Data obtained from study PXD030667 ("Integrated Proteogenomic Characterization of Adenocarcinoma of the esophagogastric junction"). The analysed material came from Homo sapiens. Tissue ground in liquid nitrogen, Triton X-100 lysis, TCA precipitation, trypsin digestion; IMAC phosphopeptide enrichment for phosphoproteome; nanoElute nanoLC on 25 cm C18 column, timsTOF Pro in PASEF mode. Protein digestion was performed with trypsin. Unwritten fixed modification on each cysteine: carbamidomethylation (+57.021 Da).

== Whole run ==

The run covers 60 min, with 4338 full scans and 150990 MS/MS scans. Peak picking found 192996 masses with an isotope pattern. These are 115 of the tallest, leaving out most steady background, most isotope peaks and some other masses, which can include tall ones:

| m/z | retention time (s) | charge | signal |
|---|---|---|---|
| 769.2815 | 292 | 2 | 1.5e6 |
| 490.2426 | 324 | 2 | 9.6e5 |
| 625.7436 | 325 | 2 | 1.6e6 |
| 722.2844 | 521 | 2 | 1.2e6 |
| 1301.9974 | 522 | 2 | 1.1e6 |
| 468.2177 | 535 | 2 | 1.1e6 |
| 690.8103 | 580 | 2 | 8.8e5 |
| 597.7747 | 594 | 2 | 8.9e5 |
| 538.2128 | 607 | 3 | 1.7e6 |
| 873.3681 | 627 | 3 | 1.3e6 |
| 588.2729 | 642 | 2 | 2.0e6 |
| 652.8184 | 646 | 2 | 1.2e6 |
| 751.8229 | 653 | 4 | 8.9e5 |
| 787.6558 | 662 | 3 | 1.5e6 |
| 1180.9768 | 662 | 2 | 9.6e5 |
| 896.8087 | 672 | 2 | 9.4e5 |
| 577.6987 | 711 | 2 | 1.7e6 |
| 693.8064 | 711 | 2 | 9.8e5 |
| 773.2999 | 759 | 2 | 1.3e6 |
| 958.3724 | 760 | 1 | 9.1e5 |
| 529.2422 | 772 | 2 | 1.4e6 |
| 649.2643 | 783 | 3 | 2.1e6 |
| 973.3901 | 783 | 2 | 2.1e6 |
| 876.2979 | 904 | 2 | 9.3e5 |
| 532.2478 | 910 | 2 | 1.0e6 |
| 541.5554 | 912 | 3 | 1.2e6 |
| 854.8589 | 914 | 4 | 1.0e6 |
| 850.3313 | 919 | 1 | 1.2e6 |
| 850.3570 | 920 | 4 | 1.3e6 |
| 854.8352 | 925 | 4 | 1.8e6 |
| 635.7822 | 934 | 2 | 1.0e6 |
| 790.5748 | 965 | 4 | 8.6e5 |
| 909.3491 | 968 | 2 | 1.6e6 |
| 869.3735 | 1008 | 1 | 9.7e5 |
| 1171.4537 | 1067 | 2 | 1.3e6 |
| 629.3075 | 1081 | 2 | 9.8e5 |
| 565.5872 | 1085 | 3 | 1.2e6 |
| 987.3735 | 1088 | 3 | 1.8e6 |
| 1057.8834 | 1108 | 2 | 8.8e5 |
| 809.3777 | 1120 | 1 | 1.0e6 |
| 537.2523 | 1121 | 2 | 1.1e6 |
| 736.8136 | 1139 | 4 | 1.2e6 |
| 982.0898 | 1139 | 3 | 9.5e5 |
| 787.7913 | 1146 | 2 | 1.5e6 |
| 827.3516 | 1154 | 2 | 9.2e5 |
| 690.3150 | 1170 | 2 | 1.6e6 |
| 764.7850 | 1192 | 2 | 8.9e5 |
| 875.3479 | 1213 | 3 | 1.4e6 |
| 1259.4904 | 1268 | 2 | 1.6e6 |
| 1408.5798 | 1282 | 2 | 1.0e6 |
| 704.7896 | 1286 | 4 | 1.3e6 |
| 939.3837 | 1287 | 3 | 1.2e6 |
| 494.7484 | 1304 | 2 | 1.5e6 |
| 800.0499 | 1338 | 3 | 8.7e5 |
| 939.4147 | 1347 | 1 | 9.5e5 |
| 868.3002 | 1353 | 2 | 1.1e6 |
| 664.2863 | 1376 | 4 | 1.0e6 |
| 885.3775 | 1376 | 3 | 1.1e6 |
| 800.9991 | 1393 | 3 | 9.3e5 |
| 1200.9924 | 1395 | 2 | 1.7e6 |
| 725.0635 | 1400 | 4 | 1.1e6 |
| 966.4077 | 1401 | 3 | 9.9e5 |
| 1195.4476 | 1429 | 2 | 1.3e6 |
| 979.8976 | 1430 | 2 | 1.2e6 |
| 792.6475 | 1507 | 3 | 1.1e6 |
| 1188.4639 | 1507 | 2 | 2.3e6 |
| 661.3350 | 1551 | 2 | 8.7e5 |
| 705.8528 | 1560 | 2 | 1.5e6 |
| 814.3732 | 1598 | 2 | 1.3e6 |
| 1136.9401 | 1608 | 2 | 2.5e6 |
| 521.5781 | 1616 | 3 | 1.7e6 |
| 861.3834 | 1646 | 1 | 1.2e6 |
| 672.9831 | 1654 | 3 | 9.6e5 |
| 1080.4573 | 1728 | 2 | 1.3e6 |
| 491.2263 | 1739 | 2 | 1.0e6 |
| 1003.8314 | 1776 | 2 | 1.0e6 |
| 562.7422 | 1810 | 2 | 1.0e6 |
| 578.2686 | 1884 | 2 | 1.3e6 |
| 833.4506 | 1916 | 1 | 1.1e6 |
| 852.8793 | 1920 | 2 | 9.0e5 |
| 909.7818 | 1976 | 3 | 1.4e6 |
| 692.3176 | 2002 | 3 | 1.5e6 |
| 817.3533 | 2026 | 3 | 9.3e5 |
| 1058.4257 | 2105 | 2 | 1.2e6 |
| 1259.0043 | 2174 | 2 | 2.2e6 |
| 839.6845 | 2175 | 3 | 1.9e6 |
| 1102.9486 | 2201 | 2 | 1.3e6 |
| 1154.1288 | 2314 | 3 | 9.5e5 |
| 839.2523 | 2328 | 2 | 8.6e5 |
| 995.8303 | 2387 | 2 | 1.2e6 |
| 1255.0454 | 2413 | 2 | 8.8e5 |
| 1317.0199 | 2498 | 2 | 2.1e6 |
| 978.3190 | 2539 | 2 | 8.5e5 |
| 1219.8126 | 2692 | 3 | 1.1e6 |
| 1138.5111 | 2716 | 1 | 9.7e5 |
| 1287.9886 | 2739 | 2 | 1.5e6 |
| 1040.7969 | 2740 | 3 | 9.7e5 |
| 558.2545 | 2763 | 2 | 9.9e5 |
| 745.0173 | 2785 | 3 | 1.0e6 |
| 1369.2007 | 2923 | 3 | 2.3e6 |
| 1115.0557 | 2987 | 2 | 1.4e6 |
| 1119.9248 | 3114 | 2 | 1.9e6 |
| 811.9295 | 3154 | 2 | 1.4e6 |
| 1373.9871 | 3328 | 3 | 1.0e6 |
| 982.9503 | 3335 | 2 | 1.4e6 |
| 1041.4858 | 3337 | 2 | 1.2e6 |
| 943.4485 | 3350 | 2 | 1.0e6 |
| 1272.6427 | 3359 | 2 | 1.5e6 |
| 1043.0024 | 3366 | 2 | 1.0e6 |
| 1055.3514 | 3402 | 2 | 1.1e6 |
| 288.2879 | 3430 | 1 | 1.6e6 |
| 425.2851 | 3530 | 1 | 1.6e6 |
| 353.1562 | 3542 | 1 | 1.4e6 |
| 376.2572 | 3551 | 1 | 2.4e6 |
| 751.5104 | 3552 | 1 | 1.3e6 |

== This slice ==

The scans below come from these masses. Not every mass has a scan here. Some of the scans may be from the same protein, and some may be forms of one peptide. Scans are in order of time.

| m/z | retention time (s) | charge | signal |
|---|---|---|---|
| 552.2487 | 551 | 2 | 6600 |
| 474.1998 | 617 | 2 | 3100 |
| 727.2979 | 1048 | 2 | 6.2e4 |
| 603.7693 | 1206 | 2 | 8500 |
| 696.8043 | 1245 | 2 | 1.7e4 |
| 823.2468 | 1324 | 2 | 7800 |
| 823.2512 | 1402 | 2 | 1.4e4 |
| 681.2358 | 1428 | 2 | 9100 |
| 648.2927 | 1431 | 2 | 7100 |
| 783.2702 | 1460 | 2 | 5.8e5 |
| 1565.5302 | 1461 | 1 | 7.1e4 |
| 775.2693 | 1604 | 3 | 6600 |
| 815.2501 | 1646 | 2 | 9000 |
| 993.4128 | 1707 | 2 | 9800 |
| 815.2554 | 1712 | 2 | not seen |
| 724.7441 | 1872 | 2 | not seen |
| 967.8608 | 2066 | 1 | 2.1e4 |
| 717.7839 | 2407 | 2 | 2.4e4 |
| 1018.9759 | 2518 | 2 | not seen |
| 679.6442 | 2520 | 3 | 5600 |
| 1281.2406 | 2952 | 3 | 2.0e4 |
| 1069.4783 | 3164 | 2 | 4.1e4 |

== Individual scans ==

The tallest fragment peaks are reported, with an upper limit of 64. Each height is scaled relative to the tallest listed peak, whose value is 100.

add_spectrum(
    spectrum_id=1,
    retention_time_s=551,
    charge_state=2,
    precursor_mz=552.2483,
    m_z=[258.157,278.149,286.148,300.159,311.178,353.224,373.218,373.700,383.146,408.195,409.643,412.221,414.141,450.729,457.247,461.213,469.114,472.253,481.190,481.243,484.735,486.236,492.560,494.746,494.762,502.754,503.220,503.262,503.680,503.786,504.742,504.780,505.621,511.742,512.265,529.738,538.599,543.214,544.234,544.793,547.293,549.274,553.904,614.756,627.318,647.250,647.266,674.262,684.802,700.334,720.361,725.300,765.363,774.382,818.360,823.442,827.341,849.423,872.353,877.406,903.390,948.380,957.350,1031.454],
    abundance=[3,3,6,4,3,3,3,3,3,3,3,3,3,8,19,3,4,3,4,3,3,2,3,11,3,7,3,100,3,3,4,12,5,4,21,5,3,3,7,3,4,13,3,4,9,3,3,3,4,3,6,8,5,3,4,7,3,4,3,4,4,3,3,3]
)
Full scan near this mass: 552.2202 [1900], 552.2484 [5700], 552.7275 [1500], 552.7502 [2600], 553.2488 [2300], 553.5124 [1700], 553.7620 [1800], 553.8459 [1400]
Leading candidate: REPPS(ph)PQGR
Assignment confidence: 99%
Close rivals: n/a
Peak annotations:
258.16  a2
286.15  b2
457.25  y4
503.26  p-H3PO4(2+)
549.27  b5-H3PO4
647.25  b5
720.36  y7-H3PO4
774.38  b7-H3PO4
818.36  y7
849.42  y8-H3PO4
872.35  b7

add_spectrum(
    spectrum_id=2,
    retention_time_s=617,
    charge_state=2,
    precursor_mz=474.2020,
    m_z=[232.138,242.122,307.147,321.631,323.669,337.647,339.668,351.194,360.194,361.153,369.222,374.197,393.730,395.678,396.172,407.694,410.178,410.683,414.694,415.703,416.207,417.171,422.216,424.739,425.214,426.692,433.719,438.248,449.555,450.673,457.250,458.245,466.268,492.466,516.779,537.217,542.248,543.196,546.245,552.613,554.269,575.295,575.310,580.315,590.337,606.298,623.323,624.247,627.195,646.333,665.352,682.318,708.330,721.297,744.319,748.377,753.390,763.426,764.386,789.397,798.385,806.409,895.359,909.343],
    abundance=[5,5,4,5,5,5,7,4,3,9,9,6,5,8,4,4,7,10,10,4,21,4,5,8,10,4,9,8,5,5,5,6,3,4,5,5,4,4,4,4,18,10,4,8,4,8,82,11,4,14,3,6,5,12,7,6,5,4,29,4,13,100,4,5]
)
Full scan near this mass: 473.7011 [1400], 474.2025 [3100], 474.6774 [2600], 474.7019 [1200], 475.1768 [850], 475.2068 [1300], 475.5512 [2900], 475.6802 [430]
Leading candidate: EPPS(ph)PQGR
Assignment confidence: 99%
Close rivals: n/a
Peak annotations:
232.14  y2
360.19  y3
361.15  y6(2+)
425.21  p-H3PO4(2+)
457.25  y4
623.32  y6-H3PO4
624.25  y5
721.30  y6

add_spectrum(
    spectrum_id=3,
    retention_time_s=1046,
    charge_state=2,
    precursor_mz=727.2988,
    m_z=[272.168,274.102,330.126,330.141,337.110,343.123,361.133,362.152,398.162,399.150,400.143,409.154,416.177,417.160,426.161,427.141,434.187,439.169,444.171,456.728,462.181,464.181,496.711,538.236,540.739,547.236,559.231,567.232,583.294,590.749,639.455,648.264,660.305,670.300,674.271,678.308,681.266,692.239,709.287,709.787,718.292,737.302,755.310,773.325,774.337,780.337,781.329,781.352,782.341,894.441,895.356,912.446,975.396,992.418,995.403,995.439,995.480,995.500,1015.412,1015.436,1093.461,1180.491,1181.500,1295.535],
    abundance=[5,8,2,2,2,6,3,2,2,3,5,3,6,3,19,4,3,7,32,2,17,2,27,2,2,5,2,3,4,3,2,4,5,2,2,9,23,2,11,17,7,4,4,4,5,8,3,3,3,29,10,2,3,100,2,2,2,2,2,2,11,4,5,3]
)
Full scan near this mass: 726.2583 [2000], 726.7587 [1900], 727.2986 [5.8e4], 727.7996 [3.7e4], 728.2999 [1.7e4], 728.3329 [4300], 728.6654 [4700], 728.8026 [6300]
Leading candidate: SADSTPDVNQS(ph)PR
Assignment confidence: 99%
Close rivals: n/a
Peak annotations:
272.17  y2
274.10  b3
343.12  b4-H2O
361.13  b4
434.19  a5
439.17  y3
444.17  b5-H2O
462.18  b5
496.71  y8(2+)
538.24  y9-H2O(2+)
547.24  y9(2+)
559.23  b6
567.23  y4
583.29  y5-H3PO4
590.75  y10(2+)
648.26  y11(2+)
674.27  b7
678.31  p-H3PO4(2+)
681.27  y5
718.29  p-H2O(2+)
755.31  b8-H2O
773.33  b8
780.34  y6
894.44  y8-H3PO4
895.36  y7
975.40  y8-NH3
992.42  y8
995.50  y9-H3PO4
1015.44  b10
1093.46  y9
1180.49  y10
1181.50  b12-H3PO4
1295.54  y11

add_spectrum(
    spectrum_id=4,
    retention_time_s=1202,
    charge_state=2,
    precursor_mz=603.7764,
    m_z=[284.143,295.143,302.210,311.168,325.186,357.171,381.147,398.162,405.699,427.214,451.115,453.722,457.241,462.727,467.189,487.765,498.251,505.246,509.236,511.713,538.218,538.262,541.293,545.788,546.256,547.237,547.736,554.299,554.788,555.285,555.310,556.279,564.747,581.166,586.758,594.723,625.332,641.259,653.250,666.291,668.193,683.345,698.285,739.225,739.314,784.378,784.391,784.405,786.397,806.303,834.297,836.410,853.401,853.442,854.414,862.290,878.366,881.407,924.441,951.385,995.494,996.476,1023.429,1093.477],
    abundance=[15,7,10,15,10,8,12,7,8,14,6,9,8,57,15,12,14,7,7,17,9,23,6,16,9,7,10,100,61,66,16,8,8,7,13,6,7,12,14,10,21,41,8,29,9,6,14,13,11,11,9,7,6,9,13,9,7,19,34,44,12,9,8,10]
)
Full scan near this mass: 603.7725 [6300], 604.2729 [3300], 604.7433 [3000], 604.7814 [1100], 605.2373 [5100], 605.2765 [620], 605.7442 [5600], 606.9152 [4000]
Leading candidate: LAAS(ph)TEPQGPR
Assignment confidence: 99%
Close rivals: n/a
Peak annotations:
325.19  b4-H3PO4
427.21  y8-H3PO4(2+)
462.73  y9-H3PO4(2+)
467.19  y8-H2O(2+)
498.25  y10-H3PO4(2+)
511.71  y9(2+)
547.24  y10(2+)
554.30  y5
554.79  p-H3PO4(2+)
555.29  b6-H3PO4
653.25  b6
683.35  y6
784.39  y7
853.40  y8-H3PO4
878.37  b8
924.44  y9-H3PO4
951.39  y8
995.49  y10-H3PO4
1093.48  y10

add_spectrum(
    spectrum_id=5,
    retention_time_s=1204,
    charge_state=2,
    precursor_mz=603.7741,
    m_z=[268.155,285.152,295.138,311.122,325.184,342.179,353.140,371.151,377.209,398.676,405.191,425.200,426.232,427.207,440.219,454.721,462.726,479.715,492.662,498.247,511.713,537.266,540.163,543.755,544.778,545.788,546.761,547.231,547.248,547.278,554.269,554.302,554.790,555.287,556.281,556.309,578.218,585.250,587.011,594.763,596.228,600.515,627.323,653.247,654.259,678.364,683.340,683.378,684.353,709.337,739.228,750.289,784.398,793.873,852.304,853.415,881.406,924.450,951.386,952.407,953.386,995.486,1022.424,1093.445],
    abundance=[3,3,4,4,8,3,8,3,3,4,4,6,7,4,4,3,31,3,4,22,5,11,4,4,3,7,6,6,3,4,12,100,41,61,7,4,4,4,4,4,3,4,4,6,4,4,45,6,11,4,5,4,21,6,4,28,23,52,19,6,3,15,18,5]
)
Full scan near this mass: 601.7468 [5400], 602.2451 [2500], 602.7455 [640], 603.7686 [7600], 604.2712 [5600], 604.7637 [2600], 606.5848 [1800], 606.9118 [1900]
Same precursor as scan 4 and at about the same time. The peaks in common include scan 4's b6, y5, y6, y7, y8, y9(2+) and y10(2+).
Leading candidate: LAAS(ph)TEPQGPR
Assignment confidence: 99%
Close rivals: n/a
Peak annotations:
325.18  b4-H3PO4
342.18  y6(2+)
426.23  b5-H3PO4
427.21  y8-H3PO4(2+)
440.22  y4-NH3
462.73  y9-H3PO4(2+)
498.25  y10-H3PO4(2+)
511.71  y9(2+)
537.27  y5-NH3
547.23  y10(2+)
554.30  y5
554.79  p-H3PO4(2+)
594.76  p-H2O(2+)
653.25  b6
683.34  y6
750.29  b7
784.40  y7
853.42  y8-H3PO4
924.45  y9-H3PO4
951.39  y8
995.49  y10-H3PO4
1022.42  y9
1093.45  y10

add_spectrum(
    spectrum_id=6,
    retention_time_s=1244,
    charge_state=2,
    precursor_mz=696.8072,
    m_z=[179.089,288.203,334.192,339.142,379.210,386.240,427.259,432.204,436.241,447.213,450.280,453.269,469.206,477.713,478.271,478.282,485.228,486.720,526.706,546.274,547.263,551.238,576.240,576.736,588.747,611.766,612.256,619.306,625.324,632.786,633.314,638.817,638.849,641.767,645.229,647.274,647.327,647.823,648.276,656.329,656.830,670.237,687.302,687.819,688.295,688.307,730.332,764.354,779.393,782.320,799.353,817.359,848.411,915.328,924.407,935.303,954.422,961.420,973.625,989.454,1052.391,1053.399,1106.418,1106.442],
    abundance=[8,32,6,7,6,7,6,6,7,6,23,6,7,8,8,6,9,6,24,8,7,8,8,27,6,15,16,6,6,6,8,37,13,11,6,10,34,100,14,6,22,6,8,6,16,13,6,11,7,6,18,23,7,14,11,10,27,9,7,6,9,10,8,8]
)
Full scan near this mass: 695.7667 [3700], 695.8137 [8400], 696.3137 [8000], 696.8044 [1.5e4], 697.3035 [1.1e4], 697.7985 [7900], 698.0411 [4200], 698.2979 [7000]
Leading candidate: VAAVHSS(ph)EEDLR
Assignment confidence: 75%
Close rivals: VAAVHS(ph)SEEDLR 25%
Peak annotations (top candidate):
288.20  y2
379.21  internal AAVH
450.28  a5
477.71  y8-H3PO4(2+)
478.28  b5
526.71  y8(2+)
576.24  y9(2+)
611.77  y10(2+)
647.27  y11(2+)
647.82  p-H3PO4(2+)
687.82  p-H2O(2+)
688.30  p-NH3(2+)
730.33  y6-H3PO4
817.36  y7-H3PO4
915.33  y7
954.42  y8-H3PO4
1052.39  y8
1053.40  y8 iso1

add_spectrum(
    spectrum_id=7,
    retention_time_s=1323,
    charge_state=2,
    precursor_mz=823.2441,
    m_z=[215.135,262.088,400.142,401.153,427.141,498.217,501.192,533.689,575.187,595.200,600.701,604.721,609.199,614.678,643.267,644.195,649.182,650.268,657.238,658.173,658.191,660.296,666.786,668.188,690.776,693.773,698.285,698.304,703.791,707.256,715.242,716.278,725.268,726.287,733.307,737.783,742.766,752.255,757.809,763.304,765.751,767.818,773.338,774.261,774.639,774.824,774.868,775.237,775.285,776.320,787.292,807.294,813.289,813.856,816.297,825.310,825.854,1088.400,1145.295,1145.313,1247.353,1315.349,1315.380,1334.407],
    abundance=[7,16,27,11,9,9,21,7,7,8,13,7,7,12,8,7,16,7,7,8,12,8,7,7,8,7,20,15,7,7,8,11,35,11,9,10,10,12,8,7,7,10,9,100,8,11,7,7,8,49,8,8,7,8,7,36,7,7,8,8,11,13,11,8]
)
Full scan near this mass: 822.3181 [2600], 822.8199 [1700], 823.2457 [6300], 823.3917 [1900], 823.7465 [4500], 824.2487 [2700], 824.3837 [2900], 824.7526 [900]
Leading candidate: M(ox)GGAGGEGS(ph)DDDTS(ph)LT
Assignment confidence: 45%
Close rivals: M(ox)GGAGGEGS(ph)DDDT(ph)SLT 30%; M(ox)GGAGGEGS(ph)DDDTSLT(ph) 5%
Peak annotations (top candidate):
215.14  y2-H2O
262.09  b3
400.14  y3
501.19  y4
774.26  p-H3PO4(2+)
1145.31  b12
1315.38  b14-H3PO4

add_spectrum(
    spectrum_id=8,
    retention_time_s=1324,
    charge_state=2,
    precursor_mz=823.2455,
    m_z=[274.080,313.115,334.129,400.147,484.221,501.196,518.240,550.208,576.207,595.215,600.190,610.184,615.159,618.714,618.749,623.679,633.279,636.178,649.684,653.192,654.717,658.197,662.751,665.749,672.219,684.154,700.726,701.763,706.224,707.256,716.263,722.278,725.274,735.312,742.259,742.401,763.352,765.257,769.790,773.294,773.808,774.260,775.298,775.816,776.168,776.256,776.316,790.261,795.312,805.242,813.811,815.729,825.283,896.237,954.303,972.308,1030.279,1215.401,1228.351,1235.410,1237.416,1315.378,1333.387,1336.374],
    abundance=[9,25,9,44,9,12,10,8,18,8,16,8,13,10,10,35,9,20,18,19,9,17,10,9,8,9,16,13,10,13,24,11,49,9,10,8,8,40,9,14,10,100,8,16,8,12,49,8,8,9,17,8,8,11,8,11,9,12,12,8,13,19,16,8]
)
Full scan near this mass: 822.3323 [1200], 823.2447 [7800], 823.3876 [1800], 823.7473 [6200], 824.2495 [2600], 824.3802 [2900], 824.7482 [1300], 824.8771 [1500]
Leading candidate: M(ox)GGAGGEGS(ph)DDDTS(ph)LT
Assignment confidence: 35%
Close rivals: M(ox)GGAGGEGS(ph)DDDT(ph)SLT 35%; M(ox)GGAGGEGS(ph)DDDTSLT(ph) 15%
Peak annotations (top candidate):
400.15  y3
501.20  y4
518.24  y5-H3PO4
576.21  b7
633.28  y6-H3PO4
774.26  p-H3PO4(2+)
972.31  y9-H3PO4
1030.28  b11
1215.40  y12-H3PO4
1228.35  b13-H2O
1315.38  b14-H3PO4

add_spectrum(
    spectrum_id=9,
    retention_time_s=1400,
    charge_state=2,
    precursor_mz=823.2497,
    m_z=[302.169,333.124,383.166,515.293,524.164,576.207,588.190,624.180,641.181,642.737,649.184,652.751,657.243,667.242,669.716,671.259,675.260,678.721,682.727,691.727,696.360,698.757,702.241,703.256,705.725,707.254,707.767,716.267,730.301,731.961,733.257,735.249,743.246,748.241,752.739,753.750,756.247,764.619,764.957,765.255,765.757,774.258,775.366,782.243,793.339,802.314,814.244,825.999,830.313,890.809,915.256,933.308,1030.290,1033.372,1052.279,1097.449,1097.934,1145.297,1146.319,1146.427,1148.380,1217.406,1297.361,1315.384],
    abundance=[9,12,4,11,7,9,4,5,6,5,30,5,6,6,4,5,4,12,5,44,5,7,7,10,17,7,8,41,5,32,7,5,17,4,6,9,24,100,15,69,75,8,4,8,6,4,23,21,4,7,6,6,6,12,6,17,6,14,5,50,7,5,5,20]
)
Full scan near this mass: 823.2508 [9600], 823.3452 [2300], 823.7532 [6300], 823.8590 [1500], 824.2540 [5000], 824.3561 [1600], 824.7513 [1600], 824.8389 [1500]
Leading candidate: M(ox)GGAGGEGS(ph)DDDTS(ph)LT
Assignment confidence: 80%
Close rivals: M(ox)GGAGGEGS(ph)DDDT(ph)SLT 5%
Peak annotations (top candidate):
302.17  y3-H3PO4
333.12  b4
383.17  b6-CH4SO
576.21  b7
702.24  b9-H3PO4
774.26  p-H3PO4(2+)
814.24  p-H2O(2+)
915.26  b10
1030.29  b11
1052.28  y9-H2O
1145.30  b12
1148.38  b13-H3PO4
1315.38  b14-H3PO4

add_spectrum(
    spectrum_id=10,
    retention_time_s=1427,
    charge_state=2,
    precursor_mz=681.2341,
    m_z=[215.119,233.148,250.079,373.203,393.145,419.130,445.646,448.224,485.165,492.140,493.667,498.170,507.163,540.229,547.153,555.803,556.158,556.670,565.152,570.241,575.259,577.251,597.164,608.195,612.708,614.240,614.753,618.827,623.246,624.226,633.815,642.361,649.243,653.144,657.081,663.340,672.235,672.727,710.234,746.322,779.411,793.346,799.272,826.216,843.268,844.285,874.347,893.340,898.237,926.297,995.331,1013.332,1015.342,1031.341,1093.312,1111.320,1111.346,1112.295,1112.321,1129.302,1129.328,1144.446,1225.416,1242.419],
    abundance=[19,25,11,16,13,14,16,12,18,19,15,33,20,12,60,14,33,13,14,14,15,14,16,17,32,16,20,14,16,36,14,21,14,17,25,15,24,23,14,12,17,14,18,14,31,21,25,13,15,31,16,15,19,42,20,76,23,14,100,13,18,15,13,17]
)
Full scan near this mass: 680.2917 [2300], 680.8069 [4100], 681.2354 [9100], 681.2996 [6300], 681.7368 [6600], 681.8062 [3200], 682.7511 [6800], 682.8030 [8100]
Leading candidate: GAGGEGS(ph)DDDTSLT
Assignment confidence: 60%
Close rivals: n/a
Peak annotations:
233.15  y2
672.24  p-H2O(2+)
672.73  p-NH3(2+)
826.22  b9
843.27  b10-H3PO4
1031.34  b12-H3PO4
1111.32  b12-H2O
1112.32  b12-H2O iso1
1129.33  b12
1144.45  b13-H3PO4
1242.42  b13

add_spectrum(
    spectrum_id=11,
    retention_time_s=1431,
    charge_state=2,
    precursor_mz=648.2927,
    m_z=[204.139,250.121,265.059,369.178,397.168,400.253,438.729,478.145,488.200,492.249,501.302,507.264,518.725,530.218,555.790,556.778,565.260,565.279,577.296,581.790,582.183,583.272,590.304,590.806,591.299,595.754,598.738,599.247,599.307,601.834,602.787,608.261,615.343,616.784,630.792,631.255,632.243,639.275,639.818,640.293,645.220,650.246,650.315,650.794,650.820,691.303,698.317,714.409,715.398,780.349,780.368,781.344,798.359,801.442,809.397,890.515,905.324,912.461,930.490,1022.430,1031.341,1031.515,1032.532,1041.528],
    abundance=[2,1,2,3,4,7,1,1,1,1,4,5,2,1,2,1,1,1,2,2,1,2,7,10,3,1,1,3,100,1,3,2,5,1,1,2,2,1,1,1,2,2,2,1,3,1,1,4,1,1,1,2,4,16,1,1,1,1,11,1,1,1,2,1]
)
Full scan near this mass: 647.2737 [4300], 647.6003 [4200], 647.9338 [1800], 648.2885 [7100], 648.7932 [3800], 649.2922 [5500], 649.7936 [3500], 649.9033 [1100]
Leading candidate: SPT(ph)ESVNTPVGK
Assignment confidence: 65%
Close rivals: S(ph)PTESVNTPVGK 30%
Peak annotations (top candidate):
397.17  b4-H3PO4
400.25  y4
501.30  y5
507.26  y10-H3PO4(2+)
555.79  y11-H3PO4(2+)
582.18  b5
583.27  b6-H3PO4
599.31  p-H3PO4(2+)
615.34  y6
714.41  y7
798.36  b8-H3PO4
801.44  y8
912.46  y9-H2O
930.49  y9

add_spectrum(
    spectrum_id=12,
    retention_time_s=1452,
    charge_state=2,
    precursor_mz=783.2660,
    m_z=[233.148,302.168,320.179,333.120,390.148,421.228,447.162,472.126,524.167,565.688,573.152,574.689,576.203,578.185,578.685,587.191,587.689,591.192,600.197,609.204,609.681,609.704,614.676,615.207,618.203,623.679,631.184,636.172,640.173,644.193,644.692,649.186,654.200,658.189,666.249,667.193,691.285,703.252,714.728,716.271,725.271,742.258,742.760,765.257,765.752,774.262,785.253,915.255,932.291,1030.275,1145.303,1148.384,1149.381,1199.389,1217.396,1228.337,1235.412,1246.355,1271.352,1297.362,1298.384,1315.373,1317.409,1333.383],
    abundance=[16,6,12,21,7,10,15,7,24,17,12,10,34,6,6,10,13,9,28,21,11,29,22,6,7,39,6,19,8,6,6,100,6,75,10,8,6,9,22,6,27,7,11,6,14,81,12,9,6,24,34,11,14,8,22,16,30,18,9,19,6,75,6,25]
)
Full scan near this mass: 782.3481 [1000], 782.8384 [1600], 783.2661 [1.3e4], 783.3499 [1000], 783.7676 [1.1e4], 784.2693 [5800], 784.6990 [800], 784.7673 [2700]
Leading candidate: M(ox)GGAGGEGS(ph)DDDTSLT
Assignment confidence: 99%
Close rivals: n/a
Peak annotations:
233.15  y2
302.17  y3-H2O
320.18  y3
333.12  b4
390.15  b5
421.23  y4
447.16  b6
576.20  b7
615.21  b8-H2O
774.26  p-H2O(2+)
915.26  b10
932.29  b11-H3PO4
1030.28  b11
1145.30  b12
1148.38  b13-H3PO4
1149.38  b13-H3PO4 iso1
1228.34  b13-H2O
1235.41  b14-H3PO4
1246.36  b13
1315.37  b14-H2O
1333.38  b14

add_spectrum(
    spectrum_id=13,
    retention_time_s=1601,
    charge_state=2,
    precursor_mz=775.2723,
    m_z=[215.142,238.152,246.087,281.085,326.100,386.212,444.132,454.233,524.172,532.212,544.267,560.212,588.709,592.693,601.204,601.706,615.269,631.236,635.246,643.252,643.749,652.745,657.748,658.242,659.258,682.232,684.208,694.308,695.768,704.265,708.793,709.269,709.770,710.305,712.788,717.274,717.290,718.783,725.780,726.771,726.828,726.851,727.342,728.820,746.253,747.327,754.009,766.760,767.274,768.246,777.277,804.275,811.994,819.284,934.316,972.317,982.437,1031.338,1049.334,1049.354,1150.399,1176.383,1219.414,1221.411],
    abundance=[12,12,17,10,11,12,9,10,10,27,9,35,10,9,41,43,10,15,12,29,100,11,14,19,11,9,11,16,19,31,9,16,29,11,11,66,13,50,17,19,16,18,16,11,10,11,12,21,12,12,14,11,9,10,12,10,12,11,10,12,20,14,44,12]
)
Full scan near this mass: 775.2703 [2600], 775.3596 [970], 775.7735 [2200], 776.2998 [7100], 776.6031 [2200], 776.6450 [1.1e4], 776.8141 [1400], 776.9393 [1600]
Leading candidate: MGGAGGEGSDDDTS(ph)LT
Assignment confidence: 85%
Close rivals: MGGAGGEGSDDDT(ph)SLT 15%
Peak annotations (top candidate):
215.14  y2-H2O
246.09  b3
560.21  b7
704.27  b9
766.76  p-NH3(2+)
819.28  b10
934.32  b11
972.32  y9-H2O
1031.34  b12-H2O
1049.35  b12
1150.40  b13
1176.38  y11
1219.41  b14-H3PO4

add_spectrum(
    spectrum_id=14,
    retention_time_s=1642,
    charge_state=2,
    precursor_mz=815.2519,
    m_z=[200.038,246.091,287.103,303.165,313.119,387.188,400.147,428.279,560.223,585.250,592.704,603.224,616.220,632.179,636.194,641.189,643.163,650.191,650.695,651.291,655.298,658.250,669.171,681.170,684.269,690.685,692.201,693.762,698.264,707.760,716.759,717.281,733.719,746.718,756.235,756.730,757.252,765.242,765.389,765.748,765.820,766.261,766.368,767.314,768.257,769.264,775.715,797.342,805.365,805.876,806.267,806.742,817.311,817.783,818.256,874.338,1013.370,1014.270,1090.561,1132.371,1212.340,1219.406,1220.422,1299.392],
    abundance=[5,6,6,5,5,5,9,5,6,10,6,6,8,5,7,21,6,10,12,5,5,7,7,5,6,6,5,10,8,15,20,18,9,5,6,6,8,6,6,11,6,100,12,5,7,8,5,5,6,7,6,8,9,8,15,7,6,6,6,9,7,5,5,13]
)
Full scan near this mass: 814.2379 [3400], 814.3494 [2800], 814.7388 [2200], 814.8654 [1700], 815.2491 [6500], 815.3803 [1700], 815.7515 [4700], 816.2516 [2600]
Relative to scan 13, the neutral mass is about 79.96 Da heavier. Shared peaks include scan 13's b3 and b7. Moved by the same mass: that scan's b11 to 1014.27.
Leading candidate: MGGAGGEGS(ph)DDDTS(ph)LT
Assignment confidence: 50%
Close rivals: MGGAGGEGS(ph)DDDTSLT(ph) 15%; MGGAGGEGS(ph)DDDT(ph)SLT 10%; MGGAGGEGSDDDT(ph)S(ph)LT 5%
Peak annotations (top candidate):
246.09  b3
400.15  y3
560.22  b7
616.22  y5
766.26  p-H3PO4(2+)
806.74  p-NH3(2+)
1014.27  b11
1132.37  b13-H3PO4
1212.34  b13-H2O
1299.39  b14-H3PO4

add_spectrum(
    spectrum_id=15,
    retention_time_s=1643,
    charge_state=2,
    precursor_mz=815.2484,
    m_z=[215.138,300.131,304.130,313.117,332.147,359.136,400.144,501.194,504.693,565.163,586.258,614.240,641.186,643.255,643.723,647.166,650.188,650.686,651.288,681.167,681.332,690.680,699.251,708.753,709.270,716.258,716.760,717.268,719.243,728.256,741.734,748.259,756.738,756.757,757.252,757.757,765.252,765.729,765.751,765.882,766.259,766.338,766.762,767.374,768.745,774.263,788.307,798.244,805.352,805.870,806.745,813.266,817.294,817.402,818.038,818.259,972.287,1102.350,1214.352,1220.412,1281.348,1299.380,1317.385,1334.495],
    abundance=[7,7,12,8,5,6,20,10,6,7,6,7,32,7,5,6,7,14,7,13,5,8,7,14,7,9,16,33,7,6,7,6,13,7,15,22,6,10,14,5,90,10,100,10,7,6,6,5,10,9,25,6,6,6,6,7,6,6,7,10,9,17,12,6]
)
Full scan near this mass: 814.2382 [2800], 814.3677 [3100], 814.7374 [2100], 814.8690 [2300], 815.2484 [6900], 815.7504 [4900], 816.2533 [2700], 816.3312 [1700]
Leading candidate: MGGAGGEGS(ph)DDDTSLT(ph)
Assignment confidence: 20%
Close rivals: MGGAGGEGS(ph)DDDTS(ph)LT 20%; MGGAGGEGS(ph)DDDT(ph)SLT 15%
Peak annotations (top candidate):
215.14  y2-H3PO4
313.12  y2
400.14  y3
501.19  y4
766.26  p-H3PO4(2+)
766.76  p-H3PO4(2+) iso1
806.75  p-NH3(2+)
1299.38  b14-H2O
1317.39  b14

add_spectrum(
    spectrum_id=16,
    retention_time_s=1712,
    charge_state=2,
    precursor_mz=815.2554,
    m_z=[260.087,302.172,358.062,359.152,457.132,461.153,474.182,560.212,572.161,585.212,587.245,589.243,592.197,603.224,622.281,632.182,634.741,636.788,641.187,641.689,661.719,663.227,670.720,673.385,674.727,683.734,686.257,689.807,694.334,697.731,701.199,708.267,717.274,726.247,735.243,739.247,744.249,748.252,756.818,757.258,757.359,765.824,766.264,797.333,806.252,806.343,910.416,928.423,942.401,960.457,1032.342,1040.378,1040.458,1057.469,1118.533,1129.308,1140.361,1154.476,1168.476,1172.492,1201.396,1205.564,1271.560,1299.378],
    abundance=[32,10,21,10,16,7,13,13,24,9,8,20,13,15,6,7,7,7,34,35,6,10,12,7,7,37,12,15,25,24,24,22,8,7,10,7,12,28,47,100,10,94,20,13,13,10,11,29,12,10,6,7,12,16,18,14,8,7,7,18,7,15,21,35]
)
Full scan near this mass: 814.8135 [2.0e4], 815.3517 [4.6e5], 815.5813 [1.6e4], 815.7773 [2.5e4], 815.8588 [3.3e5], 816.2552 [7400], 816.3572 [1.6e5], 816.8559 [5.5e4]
Leading candidate: MGGAGGEGS(ph)DDDTS(ph)LT
Assignment confidence: 70%
Close rivals: MGGAGGEGS(ph)DDDT(ph)SLT 15%
Peak annotations (top candidate):
302.17  y3-H3PO4
560.21  b7
686.26  b9-H3PO4
766.26  p-H3PO4(2+)
806.25  p-H2O(2+)
1129.31  b12
1299.38  b14-H3PO4

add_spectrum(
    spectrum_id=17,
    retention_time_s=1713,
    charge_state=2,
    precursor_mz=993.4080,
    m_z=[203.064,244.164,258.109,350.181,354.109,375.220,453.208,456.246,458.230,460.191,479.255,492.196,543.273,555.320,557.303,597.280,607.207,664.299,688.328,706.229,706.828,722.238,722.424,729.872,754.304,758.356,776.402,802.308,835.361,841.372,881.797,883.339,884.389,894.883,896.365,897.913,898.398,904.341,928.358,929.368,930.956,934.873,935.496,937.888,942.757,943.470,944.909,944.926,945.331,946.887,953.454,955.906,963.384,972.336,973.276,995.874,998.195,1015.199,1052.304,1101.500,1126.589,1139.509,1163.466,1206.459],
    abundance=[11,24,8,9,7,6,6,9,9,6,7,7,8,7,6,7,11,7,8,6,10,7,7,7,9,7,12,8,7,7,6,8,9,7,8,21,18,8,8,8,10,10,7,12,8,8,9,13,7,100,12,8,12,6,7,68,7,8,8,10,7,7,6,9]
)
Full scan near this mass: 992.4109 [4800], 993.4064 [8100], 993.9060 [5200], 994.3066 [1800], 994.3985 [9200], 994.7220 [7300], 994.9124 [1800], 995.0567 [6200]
Leading candidate: (pyro)-QEEEDRDS(ph)PGPQVPDPK
Assignment confidence: 90%
Close rivals: n/a
Peak annotations:
244.16  y2
456.25  y4
555.32  y5
929.37  y16-NH3(2+)
937.89  y16(2+)
1052.30  b8
1101.50  y10

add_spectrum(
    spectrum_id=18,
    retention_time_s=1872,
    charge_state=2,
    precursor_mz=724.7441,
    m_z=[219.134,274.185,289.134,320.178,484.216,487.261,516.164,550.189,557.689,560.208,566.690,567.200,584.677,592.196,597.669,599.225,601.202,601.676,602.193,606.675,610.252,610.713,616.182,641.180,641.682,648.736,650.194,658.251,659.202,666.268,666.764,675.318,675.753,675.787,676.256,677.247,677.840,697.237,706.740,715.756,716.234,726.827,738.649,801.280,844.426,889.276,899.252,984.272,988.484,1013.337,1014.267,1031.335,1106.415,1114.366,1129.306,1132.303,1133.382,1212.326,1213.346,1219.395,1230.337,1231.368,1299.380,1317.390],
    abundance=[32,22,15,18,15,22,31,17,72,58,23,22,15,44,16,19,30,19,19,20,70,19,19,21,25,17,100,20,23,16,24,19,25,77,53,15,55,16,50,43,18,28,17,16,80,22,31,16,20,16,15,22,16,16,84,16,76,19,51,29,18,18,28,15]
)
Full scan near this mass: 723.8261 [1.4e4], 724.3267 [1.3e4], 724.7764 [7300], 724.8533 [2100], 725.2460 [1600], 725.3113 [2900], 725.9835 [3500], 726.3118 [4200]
Leading candidate: MGGAGGEGS(ph)DDDTSL
Assignment confidence: 65%
Close rivals: n/a
Peak annotations:
219.13  y2
320.18  y3
560.21  b7
599.23  b8-H2O
675.75  p-H3PO4(2+)
716.23  p-NH3(2+)
801.28  b10-H3PO4
889.28  y8
899.25  b10
1014.27  b11
1031.34  b12-H3PO4
1129.31  b12
1212.33  b13-H2O
1219.40  b14-H3PO4
1230.34  b13
1299.38  b14-H2O
1317.39  b14

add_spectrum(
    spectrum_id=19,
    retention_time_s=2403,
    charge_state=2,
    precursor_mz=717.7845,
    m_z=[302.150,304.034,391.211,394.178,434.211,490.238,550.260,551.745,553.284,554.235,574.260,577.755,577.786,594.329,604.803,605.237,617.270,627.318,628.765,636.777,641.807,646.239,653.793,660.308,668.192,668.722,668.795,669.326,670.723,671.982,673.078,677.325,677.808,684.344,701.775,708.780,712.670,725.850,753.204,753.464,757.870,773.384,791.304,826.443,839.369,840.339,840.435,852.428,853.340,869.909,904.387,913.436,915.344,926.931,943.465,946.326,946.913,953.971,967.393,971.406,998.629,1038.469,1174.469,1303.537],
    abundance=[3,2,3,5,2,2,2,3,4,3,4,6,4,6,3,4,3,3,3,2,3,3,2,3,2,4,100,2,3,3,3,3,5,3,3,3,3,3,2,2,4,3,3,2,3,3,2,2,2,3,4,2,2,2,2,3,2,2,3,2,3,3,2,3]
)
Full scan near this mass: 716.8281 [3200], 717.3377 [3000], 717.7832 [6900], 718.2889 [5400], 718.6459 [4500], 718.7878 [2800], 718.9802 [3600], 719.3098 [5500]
Leading candidate: no confident match

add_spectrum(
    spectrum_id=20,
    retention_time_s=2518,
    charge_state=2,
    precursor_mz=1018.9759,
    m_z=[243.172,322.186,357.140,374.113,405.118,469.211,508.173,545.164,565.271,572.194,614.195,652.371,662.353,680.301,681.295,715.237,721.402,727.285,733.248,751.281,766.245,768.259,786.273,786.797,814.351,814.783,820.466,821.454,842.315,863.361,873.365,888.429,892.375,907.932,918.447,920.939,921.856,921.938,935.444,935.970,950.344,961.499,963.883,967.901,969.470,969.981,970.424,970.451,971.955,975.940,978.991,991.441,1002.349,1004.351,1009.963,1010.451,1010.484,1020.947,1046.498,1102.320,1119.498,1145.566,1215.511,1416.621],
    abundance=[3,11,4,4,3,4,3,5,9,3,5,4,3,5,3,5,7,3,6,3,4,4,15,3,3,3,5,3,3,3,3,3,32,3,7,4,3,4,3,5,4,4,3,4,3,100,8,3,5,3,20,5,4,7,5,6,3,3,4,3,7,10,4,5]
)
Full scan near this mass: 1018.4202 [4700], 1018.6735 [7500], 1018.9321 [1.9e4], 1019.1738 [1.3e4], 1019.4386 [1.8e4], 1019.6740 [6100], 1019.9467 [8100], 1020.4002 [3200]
Leading candidate: PVLGRES(ph)VQVPDDQDFR
Assignment confidence: 99%
Close rivals: n/a
Peak annotations:
322.19  y2
565.27  y4
652.37  b6
680.30  y5
721.40  b7-H3PO4
820.47  b8-H3PO4
892.38  y7
918.45  b8
969.98  p-H3PO4(2+)
970.45  y16(2+)
991.44  y8
1009.96  p-H2O(2+)
1010.45  p-NH3(2+)
1046.50  b9
1119.50  y9
1145.57  b10
1416.62  y12-H3PO4

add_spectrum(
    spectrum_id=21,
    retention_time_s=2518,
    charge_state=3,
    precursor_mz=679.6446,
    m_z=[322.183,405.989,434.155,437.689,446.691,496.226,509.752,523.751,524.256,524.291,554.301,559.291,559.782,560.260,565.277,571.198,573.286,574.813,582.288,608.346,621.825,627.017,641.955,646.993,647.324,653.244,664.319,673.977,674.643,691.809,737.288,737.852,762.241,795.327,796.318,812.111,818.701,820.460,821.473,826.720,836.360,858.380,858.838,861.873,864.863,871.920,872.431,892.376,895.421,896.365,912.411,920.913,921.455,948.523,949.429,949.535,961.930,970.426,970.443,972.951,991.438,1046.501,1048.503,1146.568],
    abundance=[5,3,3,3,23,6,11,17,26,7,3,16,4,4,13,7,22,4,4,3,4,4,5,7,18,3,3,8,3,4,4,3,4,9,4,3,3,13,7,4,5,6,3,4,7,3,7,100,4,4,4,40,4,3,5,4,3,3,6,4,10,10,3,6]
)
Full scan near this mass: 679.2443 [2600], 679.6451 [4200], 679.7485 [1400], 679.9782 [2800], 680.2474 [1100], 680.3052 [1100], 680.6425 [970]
Same neutral mass as scan 20, at another charge and at about the same time. Shared peaks include scan 20's b9, y2, y4, y7, y8 and y16(2+).
Leading candidate: PVLGRES(ph)VQVPDDQDFR
Assignment confidence: 99%
Close rivals: n/a
Peak annotations:
322.18  y2
437.69  y7-H2O(2+)
446.69  y7(2+)
496.23  y8(2+)
523.75  b9(2+)
524.29  b10-H3PO4(2+)
560.26  y9(2+)
565.28  y4
571.20  internal PDDQD
573.29  b10(2+)
646.99  p-H3PO4(3+)
673.98  p-NH3(3+)
795.33  y6
820.46  b8-H3PO4
858.38  b15(2+)
871.92  y15-H3PO4(2+)
892.38  y7
912.41  y15-NH3(2+)
920.91  y15(2+)
921.46  y16-H3PO4(2+)
948.52  b9-H3PO4
961.93  y16-NH3(2+)
970.44  y16(2+)
991.44  y8
1046.50  b9

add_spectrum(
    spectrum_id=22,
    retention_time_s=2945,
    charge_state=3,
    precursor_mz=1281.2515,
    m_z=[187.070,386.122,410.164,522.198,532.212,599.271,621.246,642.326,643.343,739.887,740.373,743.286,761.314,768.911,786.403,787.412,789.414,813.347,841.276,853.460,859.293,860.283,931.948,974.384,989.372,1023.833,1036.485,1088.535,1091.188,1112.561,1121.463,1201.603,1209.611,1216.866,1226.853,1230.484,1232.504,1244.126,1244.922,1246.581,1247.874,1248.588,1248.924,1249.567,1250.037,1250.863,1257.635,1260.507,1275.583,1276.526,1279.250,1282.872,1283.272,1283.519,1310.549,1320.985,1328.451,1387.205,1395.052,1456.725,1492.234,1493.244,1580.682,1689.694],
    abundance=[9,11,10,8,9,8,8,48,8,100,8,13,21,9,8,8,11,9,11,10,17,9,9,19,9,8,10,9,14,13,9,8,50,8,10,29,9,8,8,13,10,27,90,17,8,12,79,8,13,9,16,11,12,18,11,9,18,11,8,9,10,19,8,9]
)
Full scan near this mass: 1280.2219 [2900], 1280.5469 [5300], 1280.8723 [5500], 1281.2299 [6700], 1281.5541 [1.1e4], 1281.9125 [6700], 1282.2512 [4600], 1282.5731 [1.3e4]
Leading candidate: AS(ph)FGEGTEPDQEPPPPYQEQVPVPVYHPTPSQTR
Assignment confidence: 50%
Close rivals: ASFGEGT(ph)EPDQEPPPPYQEQVPVPVYHPTPSQTR 10%
Peak annotations (top candidate):
739.89  y13(2+)
761.31  b8-H3PO4
786.40  y7
787.41  y7 iso1
789.41  y14(2+)
841.28  b8-H2O
853.46  y15(2+)
859.29  b8
1230.48  b12-H3PO4
1248.59  p-H3PO4(3+)
1248.92  p-H3PO4(3+) iso1
1257.64  y22(2+)
1275.58  p-NH3(3+)
1328.45  b12
1492.23  y26(2+)

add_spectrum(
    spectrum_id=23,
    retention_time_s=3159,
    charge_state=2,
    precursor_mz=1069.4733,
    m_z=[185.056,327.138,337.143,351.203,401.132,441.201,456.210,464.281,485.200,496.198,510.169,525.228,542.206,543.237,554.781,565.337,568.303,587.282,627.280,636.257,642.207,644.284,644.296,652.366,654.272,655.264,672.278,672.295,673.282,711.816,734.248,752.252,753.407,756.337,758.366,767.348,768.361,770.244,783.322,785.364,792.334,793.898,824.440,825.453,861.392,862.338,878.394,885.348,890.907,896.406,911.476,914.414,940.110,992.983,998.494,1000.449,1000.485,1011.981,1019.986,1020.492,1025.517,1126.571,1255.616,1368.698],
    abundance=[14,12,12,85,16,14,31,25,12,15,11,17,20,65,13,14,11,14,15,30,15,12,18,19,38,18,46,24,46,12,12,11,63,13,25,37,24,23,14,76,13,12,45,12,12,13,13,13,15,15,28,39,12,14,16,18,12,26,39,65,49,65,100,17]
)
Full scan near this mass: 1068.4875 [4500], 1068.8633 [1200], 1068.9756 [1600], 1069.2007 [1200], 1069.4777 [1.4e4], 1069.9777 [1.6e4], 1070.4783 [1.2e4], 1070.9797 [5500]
Leading candidate: GTLS(ph)DSEIETNSATSTIFGK
Assignment confidence: 75%
Close rivals: GT(ph)LSDSEIETNSATSTIFGK 15%; GTLSDS(ph)EIETNSATSTIFGK 10%
Peak annotations (top candidate):
351.20  y3
456.21  b5-H3PO4
464.28  y4
543.24  b6-H3PO4
554.78  y11-H2O(2+)
565.34  y5
652.37  y6
672.28  b7-H3PO4
752.25  b7-H2O
753.41  y7
785.36  b8-H3PO4
824.44  y8
911.48  y9
914.41  b9-H3PO4
1020.49  p-H3PO4(2+)
1025.52  y10
1126.57  y11
1255.62  y12
1368.70  y13

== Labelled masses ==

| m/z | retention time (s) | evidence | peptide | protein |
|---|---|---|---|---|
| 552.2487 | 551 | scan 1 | REPPS(ph)PQGR | MADD |
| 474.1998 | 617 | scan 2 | EPPS(ph)PQGR | MADD |
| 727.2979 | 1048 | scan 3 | SADSTPDVNQS(ph)PR | MADD |
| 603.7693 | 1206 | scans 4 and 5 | LAAS(ph)TEPQGPR | STARD10 |
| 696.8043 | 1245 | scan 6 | VAAVHSS(ph)EEDLR (site uncertain) | MADD |
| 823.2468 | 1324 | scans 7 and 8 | M(ox)GGAGGEGS(ph)DDDTS(ph)LT (site uncertain) | STARD10 |
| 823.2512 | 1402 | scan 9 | M(ox)GGAGGEGS(ph)DDDTS(ph)LT (site uncertain) | STARD10 |
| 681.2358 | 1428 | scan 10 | GAGGEGS(ph)DDDTSLT (uncertain) | STARD10, if the peptide is right |
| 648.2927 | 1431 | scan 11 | SPT(ph)ESVNTPVGK (site uncertain) | MADD |
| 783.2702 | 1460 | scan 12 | M(ox)GGAGGEGS(ph)DDDTSLT | STARD10 |
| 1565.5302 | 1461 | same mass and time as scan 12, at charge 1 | M(ox)GGAGGEGS(ph)DDDTSLT | STARD10 |
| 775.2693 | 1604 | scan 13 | MGGAGGEGSDDDTS(ph)LT (site uncertain) | STARD10 |
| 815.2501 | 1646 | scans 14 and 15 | MGGAGGEGS(ph)DDDTS(ph)LT (site uncertain) | STARD10 |
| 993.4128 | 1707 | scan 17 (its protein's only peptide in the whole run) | (pyro)-QEEEDRDS(ph)PGPQVPDPK | PHLDB3 (rests on one peptide) |
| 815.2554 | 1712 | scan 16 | MGGAGGEGS(ph)DDDTS(ph)LT (uncertain) | STARD10, if the peptide is right |
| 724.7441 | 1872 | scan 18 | MGGAGGEGS(ph)DDDTSL (uncertain) | STARD10, if the peptide is right |
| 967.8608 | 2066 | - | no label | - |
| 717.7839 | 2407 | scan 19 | no label | - |
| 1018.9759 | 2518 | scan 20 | PVLGRES(ph)VQVPDDQDFR | STARD10 |
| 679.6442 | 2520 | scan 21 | PVLGRES(ph)VQVPDDQDFR | STARD10 |
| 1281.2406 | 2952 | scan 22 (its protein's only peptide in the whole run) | AS(ph)FGEGTEPDQEPPPPYQEQVPVPVYHPTPSQTR (uncertain) | RNF11, if the peptide is right (rests on one peptide) |
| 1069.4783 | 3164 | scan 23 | GTLS(ph)DSEIETNSATSTIFGK (site uncertain) | MADD |

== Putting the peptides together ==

- Scans 1, 2, 3, 6, 11 and 23: 6 peptides of MAP kinase-activating death domain protein (MADD, Q8WXG6). These scans cover residues 146-158, 926-934, 1059-1070, 1236-1255 and 1628-1639 of its 1647 residues.
- Scans 4, 5, 7, 8, 9, 12, 13, 14, 20 and 21: 3 peptides of START domain-containing protein 10 (STARD10, Q9Y365). These scans cover residues 4-31 and 276-291 of its 291 residues. Scans 10, 15, 16 and 18 may belong here too.